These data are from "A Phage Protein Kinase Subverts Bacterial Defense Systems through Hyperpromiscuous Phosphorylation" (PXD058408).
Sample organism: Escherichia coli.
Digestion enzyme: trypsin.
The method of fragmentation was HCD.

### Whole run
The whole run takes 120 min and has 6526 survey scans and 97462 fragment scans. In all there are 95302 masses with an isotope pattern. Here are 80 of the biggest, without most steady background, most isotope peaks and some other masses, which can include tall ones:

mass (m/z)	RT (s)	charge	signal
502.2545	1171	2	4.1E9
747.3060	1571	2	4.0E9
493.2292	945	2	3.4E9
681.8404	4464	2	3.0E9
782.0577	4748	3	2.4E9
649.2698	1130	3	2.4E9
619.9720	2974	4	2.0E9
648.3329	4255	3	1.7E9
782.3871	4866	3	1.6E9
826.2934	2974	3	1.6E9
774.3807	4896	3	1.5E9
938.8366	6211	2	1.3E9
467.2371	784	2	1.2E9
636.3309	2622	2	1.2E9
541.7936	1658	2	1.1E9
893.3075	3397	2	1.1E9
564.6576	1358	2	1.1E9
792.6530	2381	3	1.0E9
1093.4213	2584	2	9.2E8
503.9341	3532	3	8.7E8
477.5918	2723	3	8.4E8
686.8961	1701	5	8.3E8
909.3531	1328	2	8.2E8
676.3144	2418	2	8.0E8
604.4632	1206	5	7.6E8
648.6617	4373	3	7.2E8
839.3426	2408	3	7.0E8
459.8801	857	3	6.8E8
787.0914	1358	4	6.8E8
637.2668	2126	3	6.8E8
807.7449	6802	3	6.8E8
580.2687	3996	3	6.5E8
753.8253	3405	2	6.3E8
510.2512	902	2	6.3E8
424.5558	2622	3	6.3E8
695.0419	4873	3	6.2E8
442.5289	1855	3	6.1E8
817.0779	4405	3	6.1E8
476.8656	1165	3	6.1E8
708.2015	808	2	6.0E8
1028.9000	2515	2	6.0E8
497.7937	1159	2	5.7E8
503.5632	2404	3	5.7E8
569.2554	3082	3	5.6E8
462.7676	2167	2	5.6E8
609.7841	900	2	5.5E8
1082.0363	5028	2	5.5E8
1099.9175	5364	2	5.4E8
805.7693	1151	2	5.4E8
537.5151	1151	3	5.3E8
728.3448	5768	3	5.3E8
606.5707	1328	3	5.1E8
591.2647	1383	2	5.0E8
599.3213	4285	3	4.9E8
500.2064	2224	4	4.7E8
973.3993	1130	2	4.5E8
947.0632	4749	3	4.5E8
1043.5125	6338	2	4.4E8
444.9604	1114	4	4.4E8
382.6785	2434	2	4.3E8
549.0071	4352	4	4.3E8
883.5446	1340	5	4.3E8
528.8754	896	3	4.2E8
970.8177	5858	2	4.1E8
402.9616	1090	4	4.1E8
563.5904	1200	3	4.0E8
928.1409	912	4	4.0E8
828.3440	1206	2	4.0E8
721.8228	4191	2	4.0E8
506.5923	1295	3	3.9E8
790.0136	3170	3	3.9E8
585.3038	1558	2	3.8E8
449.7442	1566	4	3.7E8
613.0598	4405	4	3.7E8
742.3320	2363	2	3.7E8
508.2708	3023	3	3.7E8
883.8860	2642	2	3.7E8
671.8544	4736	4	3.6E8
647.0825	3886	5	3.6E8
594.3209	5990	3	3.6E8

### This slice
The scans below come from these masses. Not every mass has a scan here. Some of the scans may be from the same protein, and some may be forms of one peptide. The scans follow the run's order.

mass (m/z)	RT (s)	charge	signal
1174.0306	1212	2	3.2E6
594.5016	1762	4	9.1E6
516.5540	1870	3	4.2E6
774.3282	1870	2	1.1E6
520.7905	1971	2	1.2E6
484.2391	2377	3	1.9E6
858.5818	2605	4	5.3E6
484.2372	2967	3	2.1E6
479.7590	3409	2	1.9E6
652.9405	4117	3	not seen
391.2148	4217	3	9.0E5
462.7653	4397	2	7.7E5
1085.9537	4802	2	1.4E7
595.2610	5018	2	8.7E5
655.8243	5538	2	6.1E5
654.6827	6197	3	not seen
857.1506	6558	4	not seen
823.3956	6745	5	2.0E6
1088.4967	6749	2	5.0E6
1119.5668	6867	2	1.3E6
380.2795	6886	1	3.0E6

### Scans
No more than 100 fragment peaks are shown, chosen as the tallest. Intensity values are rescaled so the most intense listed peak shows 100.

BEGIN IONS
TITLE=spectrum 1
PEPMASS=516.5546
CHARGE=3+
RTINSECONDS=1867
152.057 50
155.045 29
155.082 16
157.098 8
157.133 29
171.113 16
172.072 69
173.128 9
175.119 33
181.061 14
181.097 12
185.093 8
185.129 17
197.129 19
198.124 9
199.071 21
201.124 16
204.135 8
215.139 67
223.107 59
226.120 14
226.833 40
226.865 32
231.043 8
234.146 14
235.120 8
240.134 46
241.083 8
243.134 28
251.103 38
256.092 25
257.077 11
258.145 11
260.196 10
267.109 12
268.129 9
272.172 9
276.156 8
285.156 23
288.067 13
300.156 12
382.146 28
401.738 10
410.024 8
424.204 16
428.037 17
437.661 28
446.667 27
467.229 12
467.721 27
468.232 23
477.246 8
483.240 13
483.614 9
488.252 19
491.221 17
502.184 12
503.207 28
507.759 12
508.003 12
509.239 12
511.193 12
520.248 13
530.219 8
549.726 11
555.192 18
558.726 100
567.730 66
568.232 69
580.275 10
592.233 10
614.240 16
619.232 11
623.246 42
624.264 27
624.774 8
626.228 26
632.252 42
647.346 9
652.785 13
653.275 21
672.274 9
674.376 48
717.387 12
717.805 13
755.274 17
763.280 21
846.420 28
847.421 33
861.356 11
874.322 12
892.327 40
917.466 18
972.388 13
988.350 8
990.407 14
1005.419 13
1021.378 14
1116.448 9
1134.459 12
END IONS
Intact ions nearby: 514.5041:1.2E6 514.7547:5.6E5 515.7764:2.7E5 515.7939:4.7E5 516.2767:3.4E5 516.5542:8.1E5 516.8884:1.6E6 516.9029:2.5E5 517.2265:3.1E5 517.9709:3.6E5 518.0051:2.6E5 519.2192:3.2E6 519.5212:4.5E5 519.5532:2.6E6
Peak annotations: y2 +EK at 276.156 | y4 +AC(gsh) at 755.274 | y5 +H at 892.327 | y5^2 at 446.667 | y6 +E at 1021.378 | y6^2 at 511.193 | y7 +I at 1134.459 | y7^2 at 567.730 | y8^2 +E at 632.252 | b2 +NG at 172.072 | b3 +I at 285.156 | y2-H2O at 258.145 | y5-H2O at 874.322 | y5-H2O^2 at 437.661 | y6-H2O^2 at 502.184 | y7-H2O at 1116.448 | y7-H2O^2 at 558.726 | y8-H2O^2 at 623.246 | b2-NH3 at 155.045 | b3-NH3 at 268.129 | b8-H2O at 846.420 | b8-NH3^2 at 424.204 | int(GIE) at 300.156 | int(EIEH) at 509.239 | y7^2 M+1 at 568.232
Suggested sequence: NGIEIEHAC(gsh)EK, probable, 85%
Source protein: 2Fe-2S ferredoxin (fdx, P0A9R5)

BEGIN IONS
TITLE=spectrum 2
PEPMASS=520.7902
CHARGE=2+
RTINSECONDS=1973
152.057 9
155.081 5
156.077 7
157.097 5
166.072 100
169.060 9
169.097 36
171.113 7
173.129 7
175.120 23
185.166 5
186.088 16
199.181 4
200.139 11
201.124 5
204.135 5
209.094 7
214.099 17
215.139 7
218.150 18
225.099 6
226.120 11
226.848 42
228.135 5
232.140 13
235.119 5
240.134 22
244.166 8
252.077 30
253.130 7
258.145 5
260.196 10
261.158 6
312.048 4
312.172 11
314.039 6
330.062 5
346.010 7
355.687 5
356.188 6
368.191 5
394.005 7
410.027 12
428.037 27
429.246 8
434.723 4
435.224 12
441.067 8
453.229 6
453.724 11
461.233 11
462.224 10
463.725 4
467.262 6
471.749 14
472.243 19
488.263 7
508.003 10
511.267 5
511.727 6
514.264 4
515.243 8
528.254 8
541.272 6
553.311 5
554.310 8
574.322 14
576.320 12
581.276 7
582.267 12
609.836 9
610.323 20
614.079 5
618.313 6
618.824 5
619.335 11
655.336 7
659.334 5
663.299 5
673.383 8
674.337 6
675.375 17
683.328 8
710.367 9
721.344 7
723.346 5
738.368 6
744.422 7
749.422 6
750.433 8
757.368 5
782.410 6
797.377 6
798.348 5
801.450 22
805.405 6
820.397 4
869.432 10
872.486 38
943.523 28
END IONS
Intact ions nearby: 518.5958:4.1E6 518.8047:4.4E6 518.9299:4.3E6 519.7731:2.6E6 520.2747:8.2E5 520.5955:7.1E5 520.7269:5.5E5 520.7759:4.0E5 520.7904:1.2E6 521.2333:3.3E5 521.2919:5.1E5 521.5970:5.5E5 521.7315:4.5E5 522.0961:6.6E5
Peak annotations: y2 +AK at 218.150 | y4 +NE at 461.233 | y5 +I at 574.322 | y6 +V at 673.383 | y7 +A at 744.422 | y8 +G at 801.450 | y9 +A at 872.486 | y10 +A at 943.523 | b2 +PA at 169.097 | b3 +A at 240.134 | b5 +GA at 368.191 | b6 +V at 467.262 | y2-H2O at 200.139 | y2-NH3 at 201.124 | b9-H2O at 805.405 | int(GAV) at 228.135
Suggested sequence: PAAGAVINEAK, confident, 99%
Source protein: Phenylalanine--tRNA ligase alpha subunit (pheS, P08312)

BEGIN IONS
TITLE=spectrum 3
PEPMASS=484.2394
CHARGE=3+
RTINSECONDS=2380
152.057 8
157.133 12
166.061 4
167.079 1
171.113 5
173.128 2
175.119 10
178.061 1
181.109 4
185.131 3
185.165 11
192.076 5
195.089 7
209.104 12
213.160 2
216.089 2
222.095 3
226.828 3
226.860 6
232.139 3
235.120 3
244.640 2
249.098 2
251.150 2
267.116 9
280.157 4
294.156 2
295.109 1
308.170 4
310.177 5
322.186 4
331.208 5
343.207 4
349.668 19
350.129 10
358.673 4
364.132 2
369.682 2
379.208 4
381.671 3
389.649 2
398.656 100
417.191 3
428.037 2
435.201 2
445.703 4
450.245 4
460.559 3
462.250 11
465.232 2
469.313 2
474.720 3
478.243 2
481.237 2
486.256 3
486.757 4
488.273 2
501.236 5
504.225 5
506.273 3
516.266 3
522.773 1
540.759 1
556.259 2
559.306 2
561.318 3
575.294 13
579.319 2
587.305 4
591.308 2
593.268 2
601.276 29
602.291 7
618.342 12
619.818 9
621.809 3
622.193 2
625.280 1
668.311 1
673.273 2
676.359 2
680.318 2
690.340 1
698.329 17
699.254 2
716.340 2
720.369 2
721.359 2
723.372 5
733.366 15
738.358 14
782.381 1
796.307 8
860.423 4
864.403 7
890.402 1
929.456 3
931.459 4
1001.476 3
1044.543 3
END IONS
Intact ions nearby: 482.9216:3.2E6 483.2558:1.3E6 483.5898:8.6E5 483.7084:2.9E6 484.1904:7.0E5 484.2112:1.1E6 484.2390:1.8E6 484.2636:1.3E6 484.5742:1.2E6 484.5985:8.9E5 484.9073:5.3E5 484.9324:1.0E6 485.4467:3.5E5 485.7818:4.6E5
Peak annotations: y1 +R at 175.119 | y2 +G at 232.139 | y3 +V at 331.208 | y4 +M at 462.250 | y5 +V at 561.318 | y6 +G at 618.342 | y7 +D at 733.366 | y8 +M at 864.403 | y9 +H at 1001.476 | y9^2 at 501.236 | y11^2 +LQ at 621.809 | y12^2 +H at 690.340 | y12^3 at 460.559 | b2 +AH at 209.104 | b3 +L at 322.186 | b4 +Q at 450.245 | b5 +H at 587.305 | b5^2 at 294.156 | b7^2 +MD at 417.191 | b8 +G at 890.402 | b8^2 at 445.703 | y7-NH3 at 716.340 | y7-NH3^2 at 358.673 | y10-H2O^2 at 556.259 | b11-H2O^2 at 601.276 | a2 at 181.109 | a5 at 559.306 | precursor-H2O^3 at 478.243 | int(HLQ) at 379.208 | int(HLQH) at 516.266
Suggested sequence: AHLQHMDGVMVGR, confident, 99%
Source protein: tRNA-dihydrouridine(20/20a) synthase (dusA, Q8X5V6)
Probably co-isolated: VIGHLAHGNLEYK (3+), giving b2 at 213.160 | y2 at 310.177 | y6 at 723.372 | y7 at 860.423 | y8 at 931.459 | y9 at 1044.543

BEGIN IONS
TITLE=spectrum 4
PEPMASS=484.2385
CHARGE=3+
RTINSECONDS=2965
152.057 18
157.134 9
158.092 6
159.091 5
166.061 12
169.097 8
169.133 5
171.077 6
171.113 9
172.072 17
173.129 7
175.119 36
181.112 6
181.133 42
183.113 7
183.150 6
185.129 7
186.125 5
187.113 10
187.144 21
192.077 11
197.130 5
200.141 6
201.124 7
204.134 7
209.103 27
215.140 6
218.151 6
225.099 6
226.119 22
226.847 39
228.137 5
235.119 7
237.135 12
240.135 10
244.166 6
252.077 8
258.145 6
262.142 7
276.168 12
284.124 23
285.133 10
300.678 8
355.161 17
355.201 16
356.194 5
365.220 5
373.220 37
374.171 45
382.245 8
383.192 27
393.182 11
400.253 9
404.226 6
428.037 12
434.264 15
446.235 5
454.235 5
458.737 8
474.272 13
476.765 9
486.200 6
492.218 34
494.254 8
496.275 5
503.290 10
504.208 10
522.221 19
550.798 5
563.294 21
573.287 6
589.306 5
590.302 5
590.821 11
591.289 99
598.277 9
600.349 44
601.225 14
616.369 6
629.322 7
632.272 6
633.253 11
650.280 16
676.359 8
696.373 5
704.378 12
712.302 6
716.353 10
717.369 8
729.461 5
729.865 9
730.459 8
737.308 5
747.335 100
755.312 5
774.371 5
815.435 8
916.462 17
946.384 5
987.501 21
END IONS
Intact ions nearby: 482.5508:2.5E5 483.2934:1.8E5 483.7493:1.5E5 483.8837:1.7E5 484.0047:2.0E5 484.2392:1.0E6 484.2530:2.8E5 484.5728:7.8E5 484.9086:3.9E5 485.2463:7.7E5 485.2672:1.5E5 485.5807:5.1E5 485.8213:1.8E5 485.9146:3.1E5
Peak annotations: y2 +DK at 262.142 | y3 +M at 393.182 | y4 +E at 522.221 | y5 +Q at 650.280 | y6 +P at 747.335 | y6^2 at 374.171 | y10^2 at 573.287 | b2 +AH at 209.103 | b5 +PAD at 492.218 | b6 +V at 591.289 | b7 +L at 704.378 | y4-H2O at 504.208 | y5-H2O at 632.272 | y5-NH3 at 633.253 | a2 at 181.112 | a6 at 563.294 | int(PAD) at 284.124 | int(PQE) at 355.161 | int(PADV) at 383.192 | int(PQEM) at 486.200 | int(PADVL) at 496.275 | int(PQEMD) at 601.225
Suggested sequence: AHPADVLPQEMDK, confident, 99%
Source protein: Ribosomal protein uL16 3-hydroxylase (roxA, P27431)

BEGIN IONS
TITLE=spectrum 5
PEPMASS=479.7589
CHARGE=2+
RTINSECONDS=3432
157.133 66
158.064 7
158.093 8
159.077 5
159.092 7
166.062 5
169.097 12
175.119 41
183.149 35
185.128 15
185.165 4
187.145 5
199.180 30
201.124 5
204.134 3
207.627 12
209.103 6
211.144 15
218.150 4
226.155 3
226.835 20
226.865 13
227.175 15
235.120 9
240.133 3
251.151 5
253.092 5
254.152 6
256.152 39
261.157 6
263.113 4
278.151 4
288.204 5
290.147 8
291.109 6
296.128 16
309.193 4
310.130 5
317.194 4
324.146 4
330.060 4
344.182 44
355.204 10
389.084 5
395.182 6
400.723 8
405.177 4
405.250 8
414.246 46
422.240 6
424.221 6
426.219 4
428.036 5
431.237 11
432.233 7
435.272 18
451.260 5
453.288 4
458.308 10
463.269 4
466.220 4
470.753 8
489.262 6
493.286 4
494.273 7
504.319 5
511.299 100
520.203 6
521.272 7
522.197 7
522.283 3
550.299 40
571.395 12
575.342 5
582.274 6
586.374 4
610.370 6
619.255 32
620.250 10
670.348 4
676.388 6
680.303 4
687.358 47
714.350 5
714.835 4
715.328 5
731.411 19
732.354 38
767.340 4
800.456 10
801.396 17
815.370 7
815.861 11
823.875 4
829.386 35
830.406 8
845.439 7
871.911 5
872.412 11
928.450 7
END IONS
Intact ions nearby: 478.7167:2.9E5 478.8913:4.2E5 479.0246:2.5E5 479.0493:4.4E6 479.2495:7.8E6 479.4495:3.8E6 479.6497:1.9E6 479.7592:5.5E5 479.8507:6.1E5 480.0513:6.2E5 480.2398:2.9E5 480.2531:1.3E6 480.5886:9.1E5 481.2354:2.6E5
Peak annotations: y1 +R at 175.119 | y2 +L at 288.204 | y3 +F at 435.272 | y4 +D at 550.299 | y5 +H at 687.358 | y5^2 at 344.182 | y6^2 +L at 400.723 | b2 +GT at 159.077 | y1-NH3 at 158.093 | b3-H2O at 254.152 | precursor-H2O^2 at 470.753
Suggested sequence: GTLHDFLR, confident, 99%
Source protein: Phenylalanine--tRNA ligase alpha subunit (pheS, P08312)

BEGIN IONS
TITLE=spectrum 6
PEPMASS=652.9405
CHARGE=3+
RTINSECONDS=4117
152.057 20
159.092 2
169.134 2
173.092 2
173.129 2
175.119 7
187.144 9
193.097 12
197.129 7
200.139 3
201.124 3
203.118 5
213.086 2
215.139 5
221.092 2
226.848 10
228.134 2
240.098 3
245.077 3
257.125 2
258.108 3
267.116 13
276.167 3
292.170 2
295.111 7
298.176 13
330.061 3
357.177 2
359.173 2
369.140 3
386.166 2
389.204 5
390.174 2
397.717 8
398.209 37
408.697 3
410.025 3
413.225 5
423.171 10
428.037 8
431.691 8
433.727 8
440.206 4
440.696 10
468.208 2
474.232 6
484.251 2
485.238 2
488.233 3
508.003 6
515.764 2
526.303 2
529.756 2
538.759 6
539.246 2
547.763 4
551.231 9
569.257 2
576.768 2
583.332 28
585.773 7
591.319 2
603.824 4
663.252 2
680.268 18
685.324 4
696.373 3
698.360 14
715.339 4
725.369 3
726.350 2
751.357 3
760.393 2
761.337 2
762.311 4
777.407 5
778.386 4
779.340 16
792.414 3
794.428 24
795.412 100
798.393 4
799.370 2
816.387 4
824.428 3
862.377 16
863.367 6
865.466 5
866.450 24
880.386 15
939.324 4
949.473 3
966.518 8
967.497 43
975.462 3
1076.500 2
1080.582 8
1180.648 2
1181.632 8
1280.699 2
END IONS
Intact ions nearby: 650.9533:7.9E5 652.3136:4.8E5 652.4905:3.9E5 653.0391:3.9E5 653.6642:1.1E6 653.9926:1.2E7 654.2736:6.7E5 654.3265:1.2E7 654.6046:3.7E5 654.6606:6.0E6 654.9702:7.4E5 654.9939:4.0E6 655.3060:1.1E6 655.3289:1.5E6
Peak annotations: nothing assigned
Suggested sequence: unknown

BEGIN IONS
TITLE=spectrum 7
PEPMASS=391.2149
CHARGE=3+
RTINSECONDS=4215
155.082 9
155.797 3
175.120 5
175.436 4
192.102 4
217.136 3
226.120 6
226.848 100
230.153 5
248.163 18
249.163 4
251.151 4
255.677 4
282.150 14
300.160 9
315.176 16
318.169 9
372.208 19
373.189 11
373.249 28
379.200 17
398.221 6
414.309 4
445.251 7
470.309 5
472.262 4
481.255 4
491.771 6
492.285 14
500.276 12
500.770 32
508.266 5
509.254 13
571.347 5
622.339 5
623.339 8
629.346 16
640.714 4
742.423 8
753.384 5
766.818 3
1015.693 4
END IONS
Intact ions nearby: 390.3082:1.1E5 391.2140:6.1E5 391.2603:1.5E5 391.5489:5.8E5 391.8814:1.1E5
Peak annotations: y2 +TK at 248.163 | y3 +M at 379.200 | y4 +I at 492.285 | y5 +H at 629.346 | y5^2 at 315.176 | y6 +L at 742.423 | y7^2 +F at 445.251 | y9^3 +PQ at 372.208 | b2 +GP at 155.082 | y2-H2O at 230.153 | y8-H2O^2 at 500.276 | y8-NH3^2 at 500.770 | int(PQF) at 373.189 | int(FLH) at 398.221
Suggested sequence: GPQFLHIMTK, confident, 99%
Source protein: 1-deoxy-D-xylulose-5-phosphate synthase (dxs, Q8XE76)

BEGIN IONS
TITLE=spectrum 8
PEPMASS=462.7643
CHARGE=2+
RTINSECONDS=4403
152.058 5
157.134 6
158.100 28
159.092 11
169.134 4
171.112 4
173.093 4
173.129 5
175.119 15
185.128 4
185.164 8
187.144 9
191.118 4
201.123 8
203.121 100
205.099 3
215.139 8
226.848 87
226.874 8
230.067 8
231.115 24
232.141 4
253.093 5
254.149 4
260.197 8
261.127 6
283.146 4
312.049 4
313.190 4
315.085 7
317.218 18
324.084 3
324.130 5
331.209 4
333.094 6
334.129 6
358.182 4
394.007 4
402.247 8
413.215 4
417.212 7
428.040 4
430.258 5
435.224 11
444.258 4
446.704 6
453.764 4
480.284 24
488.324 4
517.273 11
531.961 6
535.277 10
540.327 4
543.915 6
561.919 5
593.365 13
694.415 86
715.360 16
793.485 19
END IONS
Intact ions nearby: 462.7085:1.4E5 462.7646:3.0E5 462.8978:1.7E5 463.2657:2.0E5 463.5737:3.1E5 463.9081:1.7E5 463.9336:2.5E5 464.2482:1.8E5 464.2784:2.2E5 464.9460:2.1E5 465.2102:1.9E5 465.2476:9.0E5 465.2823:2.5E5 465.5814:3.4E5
Peak annotations: y2 +IK at 260.197 | y3 +G at 317.218 | y4 +Y at 480.284 | y5 +L at 593.365 | y6 +T at 694.415 | y7 +V at 793.485 | b2 +MV at 231.115 | a2 at 203.121 | precursor-H2O^2 at 453.764 | int(GI) at 171.112 | int(VT-CO) at 173.129 | int(TL-CO) at 187.144 | int(VT) at 201.123 | int(TL) at 215.139 | int(TLYG) at 435.224
Suggested sequence: MVTLYGIK, confident, 99%
Source protein: Protein YffB (yffB, P24178)

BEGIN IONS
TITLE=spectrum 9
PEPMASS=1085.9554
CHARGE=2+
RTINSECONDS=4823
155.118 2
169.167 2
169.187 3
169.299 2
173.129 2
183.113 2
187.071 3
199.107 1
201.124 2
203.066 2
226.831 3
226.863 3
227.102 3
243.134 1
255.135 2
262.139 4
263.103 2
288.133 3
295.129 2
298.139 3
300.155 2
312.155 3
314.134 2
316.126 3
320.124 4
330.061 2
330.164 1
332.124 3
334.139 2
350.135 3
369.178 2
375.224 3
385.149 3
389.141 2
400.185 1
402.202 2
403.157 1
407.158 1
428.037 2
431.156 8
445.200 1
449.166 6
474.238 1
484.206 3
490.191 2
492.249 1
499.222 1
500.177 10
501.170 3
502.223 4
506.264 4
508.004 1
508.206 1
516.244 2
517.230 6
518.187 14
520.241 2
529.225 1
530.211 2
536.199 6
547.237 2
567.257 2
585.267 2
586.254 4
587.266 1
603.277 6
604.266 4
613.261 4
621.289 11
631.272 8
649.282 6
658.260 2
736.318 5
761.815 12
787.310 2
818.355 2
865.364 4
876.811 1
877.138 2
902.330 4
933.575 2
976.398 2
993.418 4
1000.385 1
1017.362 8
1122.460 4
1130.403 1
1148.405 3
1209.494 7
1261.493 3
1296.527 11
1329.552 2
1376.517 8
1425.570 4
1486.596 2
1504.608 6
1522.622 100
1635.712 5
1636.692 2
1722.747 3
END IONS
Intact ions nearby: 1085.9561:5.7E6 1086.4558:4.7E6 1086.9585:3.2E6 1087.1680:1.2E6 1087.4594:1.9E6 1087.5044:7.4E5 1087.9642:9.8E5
Peak annotations: y2 +DK at 262.139 | y3 +L at 375.224 | y4 +M at 506.264 | y5 +D at 621.289 | y6 +D at 736.318 | y7 +E at 865.364 | y8 +Q at 993.418 | y9 +E at 1122.460 | y10 +S at 1209.494 | y11 +S at 1296.527 | y12 +E at 1425.570 | y13 +P at 1522.622 | y13^2 at 761.815 | y14 +L at 1635.712 | y14^2 at 818.355 | y15 +S at 1722.747 | b2 +EG at 187.071 | b3 +F at 334.139 | b4 +D at 449.166 | b5 +S at 536.199 | b6 +L at 649.282 | y5-H2O at 603.277 | y5-NH3 at 604.266 | y8-NH3 at 976.398 | y13-H2O at 1504.608 | b3-H2O at 316.126 | b4-H2O at 431.156 | b5-H2O at 518.187 | b6-H2O at 631.272 | a5 at 508.206 | int(SL-CO) at 173.129 | int(SL-H2O) at 183.113 | int(PE-CO) at 199.107 | int(SL) at 201.124 | int(DS) at 203.066 | int(PE) at 227.102 | int(FD) at 263.103 | int(PES) at 314.134 | int(GFD) at 320.124 | int(FDS-H2O) at 332.124 | int(FDS) at 350.135 | int(GFDS) at 407.158 | int(PESSE) at 530.211
Suggested sequence: EGFDSLPESSEQEDDMLDK, confident, 99%
Source protein: 2Fe-2S ferredoxin (fdx, P0A9R5)

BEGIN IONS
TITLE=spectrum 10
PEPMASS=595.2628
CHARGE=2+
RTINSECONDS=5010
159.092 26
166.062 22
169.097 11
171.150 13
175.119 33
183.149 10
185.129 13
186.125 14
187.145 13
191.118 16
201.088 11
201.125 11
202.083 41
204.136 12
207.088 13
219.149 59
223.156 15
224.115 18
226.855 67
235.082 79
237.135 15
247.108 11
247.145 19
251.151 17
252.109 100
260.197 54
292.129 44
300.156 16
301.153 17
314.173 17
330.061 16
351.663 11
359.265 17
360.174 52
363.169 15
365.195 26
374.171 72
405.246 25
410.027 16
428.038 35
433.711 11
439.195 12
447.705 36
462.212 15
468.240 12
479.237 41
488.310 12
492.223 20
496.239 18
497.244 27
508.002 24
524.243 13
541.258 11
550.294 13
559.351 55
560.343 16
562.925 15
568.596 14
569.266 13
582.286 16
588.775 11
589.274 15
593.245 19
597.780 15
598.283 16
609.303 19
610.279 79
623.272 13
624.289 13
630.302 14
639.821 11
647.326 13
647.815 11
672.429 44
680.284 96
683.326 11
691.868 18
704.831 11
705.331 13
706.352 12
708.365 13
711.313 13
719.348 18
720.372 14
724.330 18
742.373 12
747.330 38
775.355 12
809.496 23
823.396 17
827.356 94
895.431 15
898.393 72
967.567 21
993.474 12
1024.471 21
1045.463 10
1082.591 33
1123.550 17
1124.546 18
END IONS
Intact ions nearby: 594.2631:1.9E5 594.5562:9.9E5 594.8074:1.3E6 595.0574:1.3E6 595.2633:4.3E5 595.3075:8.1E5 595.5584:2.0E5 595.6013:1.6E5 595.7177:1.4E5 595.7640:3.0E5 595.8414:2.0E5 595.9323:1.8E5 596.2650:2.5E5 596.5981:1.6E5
Peak annotations: y1 +R at 175.119 | y4 +GME at 492.223 | y5 +M at 623.272 | y6 +G at 680.284 | y7 +F at 827.356 | y8 +A at 898.393 | y9 +F at 1045.463 | b3 +SGF at 292.129 | b4 +A at 363.169
Suggested sequence: SGFAFGMGMER, confident, 99%
Source protein: Phenylalanine--tRNA ligase alpha subunit (pheS, P08312)

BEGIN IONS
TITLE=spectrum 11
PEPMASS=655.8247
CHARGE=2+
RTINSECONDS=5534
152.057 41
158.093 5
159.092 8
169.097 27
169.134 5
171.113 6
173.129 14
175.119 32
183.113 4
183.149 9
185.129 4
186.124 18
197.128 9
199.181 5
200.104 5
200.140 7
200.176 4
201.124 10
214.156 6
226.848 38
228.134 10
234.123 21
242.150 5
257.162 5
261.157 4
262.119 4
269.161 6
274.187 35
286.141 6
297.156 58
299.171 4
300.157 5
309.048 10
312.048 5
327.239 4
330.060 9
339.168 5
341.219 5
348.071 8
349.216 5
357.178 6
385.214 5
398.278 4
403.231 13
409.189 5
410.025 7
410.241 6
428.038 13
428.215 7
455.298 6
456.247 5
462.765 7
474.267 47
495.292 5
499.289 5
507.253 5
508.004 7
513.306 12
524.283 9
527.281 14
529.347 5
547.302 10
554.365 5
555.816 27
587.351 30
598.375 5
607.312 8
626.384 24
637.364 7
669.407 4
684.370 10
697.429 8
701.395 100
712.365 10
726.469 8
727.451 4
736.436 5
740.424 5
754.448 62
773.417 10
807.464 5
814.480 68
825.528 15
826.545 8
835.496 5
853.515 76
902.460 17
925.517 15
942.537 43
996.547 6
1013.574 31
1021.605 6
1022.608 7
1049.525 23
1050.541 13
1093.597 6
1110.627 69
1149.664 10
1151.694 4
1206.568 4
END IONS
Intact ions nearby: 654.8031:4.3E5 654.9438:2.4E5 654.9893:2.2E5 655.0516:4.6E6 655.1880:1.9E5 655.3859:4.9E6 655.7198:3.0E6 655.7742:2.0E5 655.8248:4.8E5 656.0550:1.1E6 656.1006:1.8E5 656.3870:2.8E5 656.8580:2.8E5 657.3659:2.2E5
Peak annotations: y1 +R at 175.119 | y4 +LQI at 529.347 | y6 +ED at 773.417 | y7 +E at 902.460 | y8 +F at 1049.525 | b2 +NF at 262.119 | b3 +F at 409.189 | y1-NH3 at 158.093 | a2 at 234.123
Suggested sequence: NFFEEDLQIR, probable, 90%
Source protein: Phenylalanine--tRNA ligase alpha subunit (pheS, P08312)
Probably co-isolated: KVVADIAGVPAQINIAEVR (3+), giving y2 at 274.187 | b3 at 327.239 | b4 at 398.278 | y3 at 403.231 | y4 at 474.267 | b5 at 513.306 | y5 at 587.351 | b6 at 626.384 | b7 at 697.429 | y6 at 701.395 | b8 at 754.448 | y7 at 814.480 | b9 at 853.515 | y8 at 942.537 | y9 at 1013.574 | b11 at 1021.605 | y10 at 1110.627 | b12 at 1149.664

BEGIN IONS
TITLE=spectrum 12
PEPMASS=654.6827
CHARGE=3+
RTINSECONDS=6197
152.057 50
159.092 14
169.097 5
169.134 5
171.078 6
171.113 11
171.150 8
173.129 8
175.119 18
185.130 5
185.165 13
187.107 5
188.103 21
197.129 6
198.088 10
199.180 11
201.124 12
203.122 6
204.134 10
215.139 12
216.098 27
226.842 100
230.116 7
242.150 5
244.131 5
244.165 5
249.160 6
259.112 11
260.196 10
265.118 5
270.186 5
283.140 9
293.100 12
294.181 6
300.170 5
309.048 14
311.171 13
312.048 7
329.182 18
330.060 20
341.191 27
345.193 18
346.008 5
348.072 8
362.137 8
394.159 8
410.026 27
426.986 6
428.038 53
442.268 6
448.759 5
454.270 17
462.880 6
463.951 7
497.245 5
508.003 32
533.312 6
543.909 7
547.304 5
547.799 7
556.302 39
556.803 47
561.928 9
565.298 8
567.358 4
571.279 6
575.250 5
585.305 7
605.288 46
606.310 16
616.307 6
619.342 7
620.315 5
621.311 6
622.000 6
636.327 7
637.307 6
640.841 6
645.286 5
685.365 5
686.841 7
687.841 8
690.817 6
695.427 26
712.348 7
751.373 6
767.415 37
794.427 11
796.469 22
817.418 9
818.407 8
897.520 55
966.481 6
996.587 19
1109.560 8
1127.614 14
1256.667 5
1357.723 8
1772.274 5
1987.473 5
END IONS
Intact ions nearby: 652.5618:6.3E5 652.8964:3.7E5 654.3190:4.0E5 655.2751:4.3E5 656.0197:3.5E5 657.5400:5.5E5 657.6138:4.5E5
Peak annotations: y2 +GK at 204.134 | y3 +H at 341.191 | y4 +I at 454.270 | y5 +I at 567.358 | y7 +GA at 695.427 | y8 +T at 796.469 | y9 +T at 897.520 | y10 +V at 996.587 | y11 +M at 1127.614 | y12 +E at 1256.667 | y13 +T at 1357.723 | b2 +NT at 216.098 | b3 +L at 329.182 | b4 +L at 442.268 | y2-NH3 at 187.107 | y12-NH3^2 at 620.315 | b2-H2O at 198.088 | b3-H2O at 311.171 | b7-H2O at 817.418 | b7-NH3 at 818.407 | a2 at 188.103 | int(TGA) at 230.116 | int(GAI) at 242.150 | int(TEM) at 362.137 | int(YTE) at 394.159
Suggested sequence: NTLLYTEMVTTGAIIHGK, confident, 99%
Source protein: tRNA-dihydrouridine(20/20a) synthase (dusA, Q8X5V6)

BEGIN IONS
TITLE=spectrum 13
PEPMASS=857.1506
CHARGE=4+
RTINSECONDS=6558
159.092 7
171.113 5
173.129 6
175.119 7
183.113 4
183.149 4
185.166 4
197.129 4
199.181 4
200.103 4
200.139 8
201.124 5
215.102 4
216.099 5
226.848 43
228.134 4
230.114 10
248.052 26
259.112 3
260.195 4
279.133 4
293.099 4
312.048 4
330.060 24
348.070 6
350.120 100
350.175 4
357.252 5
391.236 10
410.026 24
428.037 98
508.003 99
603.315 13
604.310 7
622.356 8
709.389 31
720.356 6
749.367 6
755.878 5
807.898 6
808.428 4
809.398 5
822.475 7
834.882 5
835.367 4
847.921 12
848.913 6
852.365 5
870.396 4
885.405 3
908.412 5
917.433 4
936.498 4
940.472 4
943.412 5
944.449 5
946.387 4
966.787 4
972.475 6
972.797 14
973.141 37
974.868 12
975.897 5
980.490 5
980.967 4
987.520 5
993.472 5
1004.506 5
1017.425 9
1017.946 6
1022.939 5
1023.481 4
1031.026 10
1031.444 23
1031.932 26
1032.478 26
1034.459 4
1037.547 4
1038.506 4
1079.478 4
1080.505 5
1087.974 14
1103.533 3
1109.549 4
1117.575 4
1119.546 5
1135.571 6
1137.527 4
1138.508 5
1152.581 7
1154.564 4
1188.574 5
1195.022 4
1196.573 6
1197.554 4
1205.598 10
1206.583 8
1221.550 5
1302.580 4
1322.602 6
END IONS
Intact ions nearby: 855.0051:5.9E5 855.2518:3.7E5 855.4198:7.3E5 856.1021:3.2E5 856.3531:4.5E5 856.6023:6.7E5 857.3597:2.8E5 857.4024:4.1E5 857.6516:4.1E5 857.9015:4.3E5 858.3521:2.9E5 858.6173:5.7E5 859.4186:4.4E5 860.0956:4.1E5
Peak annotations: y2 +LK at 260.195 | y5 +FTN at 622.356 | y6 +S at 709.389 | y7 +I at 822.475 | y8 +N at 936.498 | y9 +T at 1037.547 | y10 +D at 1152.581 | b15^2 at 946.387 | b16^2 +G at 974.868 | b17^2 +L at 1031.444 | b18^2 +I at 1087.974 | b20^2 +VD at 1195.022 | b22^2 +TN at 1302.580 | y10-NH3 at 1135.571
Suggested sequence: NDYDQTHTPM(ox)FHQMEGLIVDTNISFTNLK, possible, 45%; else NDYDQTHTPMFHQM(ox)EGLIVDTNISFTNLK, possible, 45%
The peaks do not settle the modification site.
Source protein: Phenylalanine--tRNA ligase alpha subunit (pheS, P08312)

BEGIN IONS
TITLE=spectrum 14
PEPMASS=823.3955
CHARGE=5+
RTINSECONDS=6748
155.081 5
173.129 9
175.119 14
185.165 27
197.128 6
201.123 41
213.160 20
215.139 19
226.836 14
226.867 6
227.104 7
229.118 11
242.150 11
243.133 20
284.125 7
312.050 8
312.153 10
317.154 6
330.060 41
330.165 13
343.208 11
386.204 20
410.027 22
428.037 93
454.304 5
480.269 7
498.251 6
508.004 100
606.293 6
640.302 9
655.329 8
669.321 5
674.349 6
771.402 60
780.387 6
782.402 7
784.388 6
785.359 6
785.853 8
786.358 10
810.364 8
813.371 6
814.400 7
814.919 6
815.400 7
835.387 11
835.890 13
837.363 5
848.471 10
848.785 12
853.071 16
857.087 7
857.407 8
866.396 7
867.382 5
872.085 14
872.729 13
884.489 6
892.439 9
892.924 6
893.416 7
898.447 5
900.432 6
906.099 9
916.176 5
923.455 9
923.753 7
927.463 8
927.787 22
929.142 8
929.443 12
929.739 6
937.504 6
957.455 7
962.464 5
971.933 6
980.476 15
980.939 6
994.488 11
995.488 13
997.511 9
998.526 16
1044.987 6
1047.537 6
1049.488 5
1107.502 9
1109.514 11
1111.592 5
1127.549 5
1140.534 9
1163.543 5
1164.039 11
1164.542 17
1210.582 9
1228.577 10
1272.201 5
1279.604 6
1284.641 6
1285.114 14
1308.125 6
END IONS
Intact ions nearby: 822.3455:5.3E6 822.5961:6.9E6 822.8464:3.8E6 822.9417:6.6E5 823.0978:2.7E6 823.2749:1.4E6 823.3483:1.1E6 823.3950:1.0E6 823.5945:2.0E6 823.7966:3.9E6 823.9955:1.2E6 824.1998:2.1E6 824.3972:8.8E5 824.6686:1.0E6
Peak annotations: y1 +R at 175.119 | y3 +PA at 343.208 | y4 +H at 480.269 | y6 +GH at 674.349 | y7 +P at 771.402 | y7^2 at 386.204 | y8 +I at 884.489 | y9 +N at 998.526 | y10 +L at 1111.592 | y18^2 at 1044.987 | y19^2 +E at 1109.514 | y22^3 +PEI at 853.071 | y23^3 +G at 872.085 | y25^3 +AT at 929.443 | y26^3 +V at 962.464 | b2 +IE at 243.133 | b3 +S at 330.165 | b7 at 810.364 | b8 +L at 923.455 | b9 +G at 980.476 | b10 +F at 1127.549 | b11 +T at 1228.577 | b3-H2O at 312.153 | b5-H2O at 606.293 | b11-H2O at 1210.582 | a2 at 215.139 | int(GPE) at 284.125
Suggested sequence: IESFFGELGFTVATGPEIEDDYHNFDALNIPGHHPAR, confident, 99%
Source protein: Phenylalanine--tRNA ligase alpha subunit (pheS, P08312)

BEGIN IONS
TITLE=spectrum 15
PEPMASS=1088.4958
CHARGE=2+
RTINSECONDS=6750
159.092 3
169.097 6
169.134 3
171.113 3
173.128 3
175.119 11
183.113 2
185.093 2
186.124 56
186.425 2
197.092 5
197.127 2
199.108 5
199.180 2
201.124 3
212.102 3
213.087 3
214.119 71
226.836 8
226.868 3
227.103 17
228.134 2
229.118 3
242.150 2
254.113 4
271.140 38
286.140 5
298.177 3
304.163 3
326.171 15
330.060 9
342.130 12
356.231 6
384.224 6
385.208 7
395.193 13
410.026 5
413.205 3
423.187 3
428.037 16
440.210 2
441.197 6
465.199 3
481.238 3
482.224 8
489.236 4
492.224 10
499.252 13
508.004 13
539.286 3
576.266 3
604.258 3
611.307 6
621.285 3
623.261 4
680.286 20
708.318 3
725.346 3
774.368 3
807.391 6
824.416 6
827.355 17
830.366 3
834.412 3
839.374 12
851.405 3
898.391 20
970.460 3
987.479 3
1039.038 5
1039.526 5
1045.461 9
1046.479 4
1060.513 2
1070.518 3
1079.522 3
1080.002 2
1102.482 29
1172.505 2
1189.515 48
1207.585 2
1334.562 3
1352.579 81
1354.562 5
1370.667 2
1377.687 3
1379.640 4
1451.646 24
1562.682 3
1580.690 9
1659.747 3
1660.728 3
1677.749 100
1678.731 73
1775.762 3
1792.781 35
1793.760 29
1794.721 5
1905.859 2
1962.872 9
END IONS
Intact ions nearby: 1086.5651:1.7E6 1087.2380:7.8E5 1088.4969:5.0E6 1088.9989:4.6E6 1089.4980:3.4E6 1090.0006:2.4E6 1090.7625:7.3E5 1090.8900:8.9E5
Compared with scan 10, this peptide measures about 986.47 Da heavier. The peaks in common include that scan's y1, y4, y5, y6, y7, y8 and y9.
Peak annotations: y1 +R at 175.119 | y2 +E at 304.163 | y4 +GM at 492.224 | y5 +M at 623.261 | y6 +G at 680.286 | y7 +F at 827.355 | y8 +A at 898.391 | y9 +F at 1045.461 | y10 +G at 1102.482 | y11 +S at 1189.515 | y12 +Y at 1352.579 | y13 +V at 1451.646 | y14 +E at 1580.690 | y15 +P at 1677.749 | y15^2 at 839.374 | y16 +D at 1792.781 | y17 +I at 1905.859 | y18 +G at 1962.872 | b2 +NV at 214.119 | b3 +G at 271.140 | b4 +I at 384.224 | b5 +D at 499.252 | b7 +PE at 725.346 | b8 +V at 824.416 | b9 +Y at 987.479 | y12-H2O at 1334.562 | y14-H2O at 1562.682 | y15-NH3 at 1660.728 | y15-H2O^2 at 830.366 | b2-NH3 at 197.092 | b3-NH3 at 254.113 | b5-H2O at 481.238 | b5-NH3 at 482.224 | b7-NH3 at 708.318 | b8-NH3 at 807.391 | b9-NH3 at 970.460 | a2 at 186.124 | a4 at 356.231 | int(GI) at 171.113 | int(DP-CO) at 185.093 | int(PE-CO) at 199.108 | int(ID-CO) at 201.124 | int(DP) at 213.087 | int(PE) at 227.103 | int(ID) at 229.118 | int(GID) at 286.140 | int(IDP) at 326.171 | int(DPE) at 342.130 | int(VGID) at 385.208 | int(DPEV) at 441.197 | int(PEVY) at 489.236 | int(PEVYS) at 576.266
Suggested sequence: NVGIDPEVYSGFAFGMGMER, confident, 99%
Source protein: Phenylalanine--tRNA ligase alpha subunit (pheS, P08312)

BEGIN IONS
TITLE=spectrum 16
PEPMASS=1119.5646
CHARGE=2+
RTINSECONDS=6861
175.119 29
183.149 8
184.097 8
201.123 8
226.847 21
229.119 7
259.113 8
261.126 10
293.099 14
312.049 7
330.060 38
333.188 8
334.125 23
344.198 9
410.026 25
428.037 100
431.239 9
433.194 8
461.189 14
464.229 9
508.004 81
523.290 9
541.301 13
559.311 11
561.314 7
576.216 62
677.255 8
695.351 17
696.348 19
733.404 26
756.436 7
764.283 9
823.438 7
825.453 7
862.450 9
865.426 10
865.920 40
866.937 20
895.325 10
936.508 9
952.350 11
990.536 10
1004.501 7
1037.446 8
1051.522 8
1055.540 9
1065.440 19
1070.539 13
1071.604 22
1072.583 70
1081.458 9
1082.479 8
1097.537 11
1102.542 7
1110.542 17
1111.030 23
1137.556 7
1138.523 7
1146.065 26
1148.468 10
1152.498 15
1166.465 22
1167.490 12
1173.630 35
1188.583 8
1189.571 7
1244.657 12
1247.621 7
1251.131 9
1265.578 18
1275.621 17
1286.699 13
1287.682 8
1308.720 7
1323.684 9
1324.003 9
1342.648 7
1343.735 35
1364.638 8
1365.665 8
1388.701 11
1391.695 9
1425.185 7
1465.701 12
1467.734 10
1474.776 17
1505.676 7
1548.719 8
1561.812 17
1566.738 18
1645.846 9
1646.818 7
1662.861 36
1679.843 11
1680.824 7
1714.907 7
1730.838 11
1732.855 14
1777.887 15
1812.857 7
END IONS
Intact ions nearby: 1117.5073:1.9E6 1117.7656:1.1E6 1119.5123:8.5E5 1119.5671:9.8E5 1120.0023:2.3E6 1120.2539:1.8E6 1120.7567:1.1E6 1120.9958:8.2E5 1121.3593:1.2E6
Peak annotations: nothing assigned
Suggested sequence: no reliable match

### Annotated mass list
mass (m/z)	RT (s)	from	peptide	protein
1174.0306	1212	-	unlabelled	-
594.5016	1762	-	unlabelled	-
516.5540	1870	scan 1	NGIEIEHAC(gsh)EK	fdx
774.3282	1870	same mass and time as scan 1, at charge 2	NGIEIEHAC(gsh)EK	fdx
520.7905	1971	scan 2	PAAGAVINEAK	pheS
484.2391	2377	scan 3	AHLQHMDGVMVGR	dusA
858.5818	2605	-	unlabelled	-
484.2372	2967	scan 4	AHPADVLPQEMDK	roxA
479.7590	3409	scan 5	GTLHDFLR	pheS
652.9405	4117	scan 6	unlabelled	-
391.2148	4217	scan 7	GPQFLHIMTK	dxs
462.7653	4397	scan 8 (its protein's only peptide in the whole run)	MVTLYGIK	yffB (rests on one peptide)
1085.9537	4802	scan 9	EGFDSLPESSEQEDDMLDK	fdx
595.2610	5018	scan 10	SGFAFGMGMER	pheS
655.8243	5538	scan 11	NFFEEDLQIR	pheS
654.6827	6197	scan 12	NTLLYTEMVTTGAIIHGK	dusA
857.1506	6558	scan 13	NDYDQTHTPM(ox)FHQMEGLIVDTNISFTNLK (site uncertain)	pheS
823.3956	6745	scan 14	IESFFGELGFTVATGPEIEDDYHNFDALNIPGHHPAR	pheS
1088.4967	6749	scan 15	NVGIDPEVYSGFAFGMGMER	pheS
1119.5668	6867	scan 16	unlabelled	-
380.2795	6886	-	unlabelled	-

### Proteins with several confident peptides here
- Scans 1 and 9: 2 peptides of 2Fe-2S ferredoxin (fdx, P0A9R5). These scans cover residues 34-44 and 57-75 of its 111 residues.
- Scans 2, 5, 10, 11, 13, 14 and 15: 7 peptides of Phenylalanine--tRNA ligase alpha subunit (pheS, P08312). These scans cover residues 54-64, 116-152, 196-242 and 282-301 of its 327 residues.
- Scans 3 and 12: 2 peptides of tRNA-dihydrouridine(20/20a) synthase (dusA, Q8X5V6). These scans cover residues 51-68 and 237-249 of its 345 residues.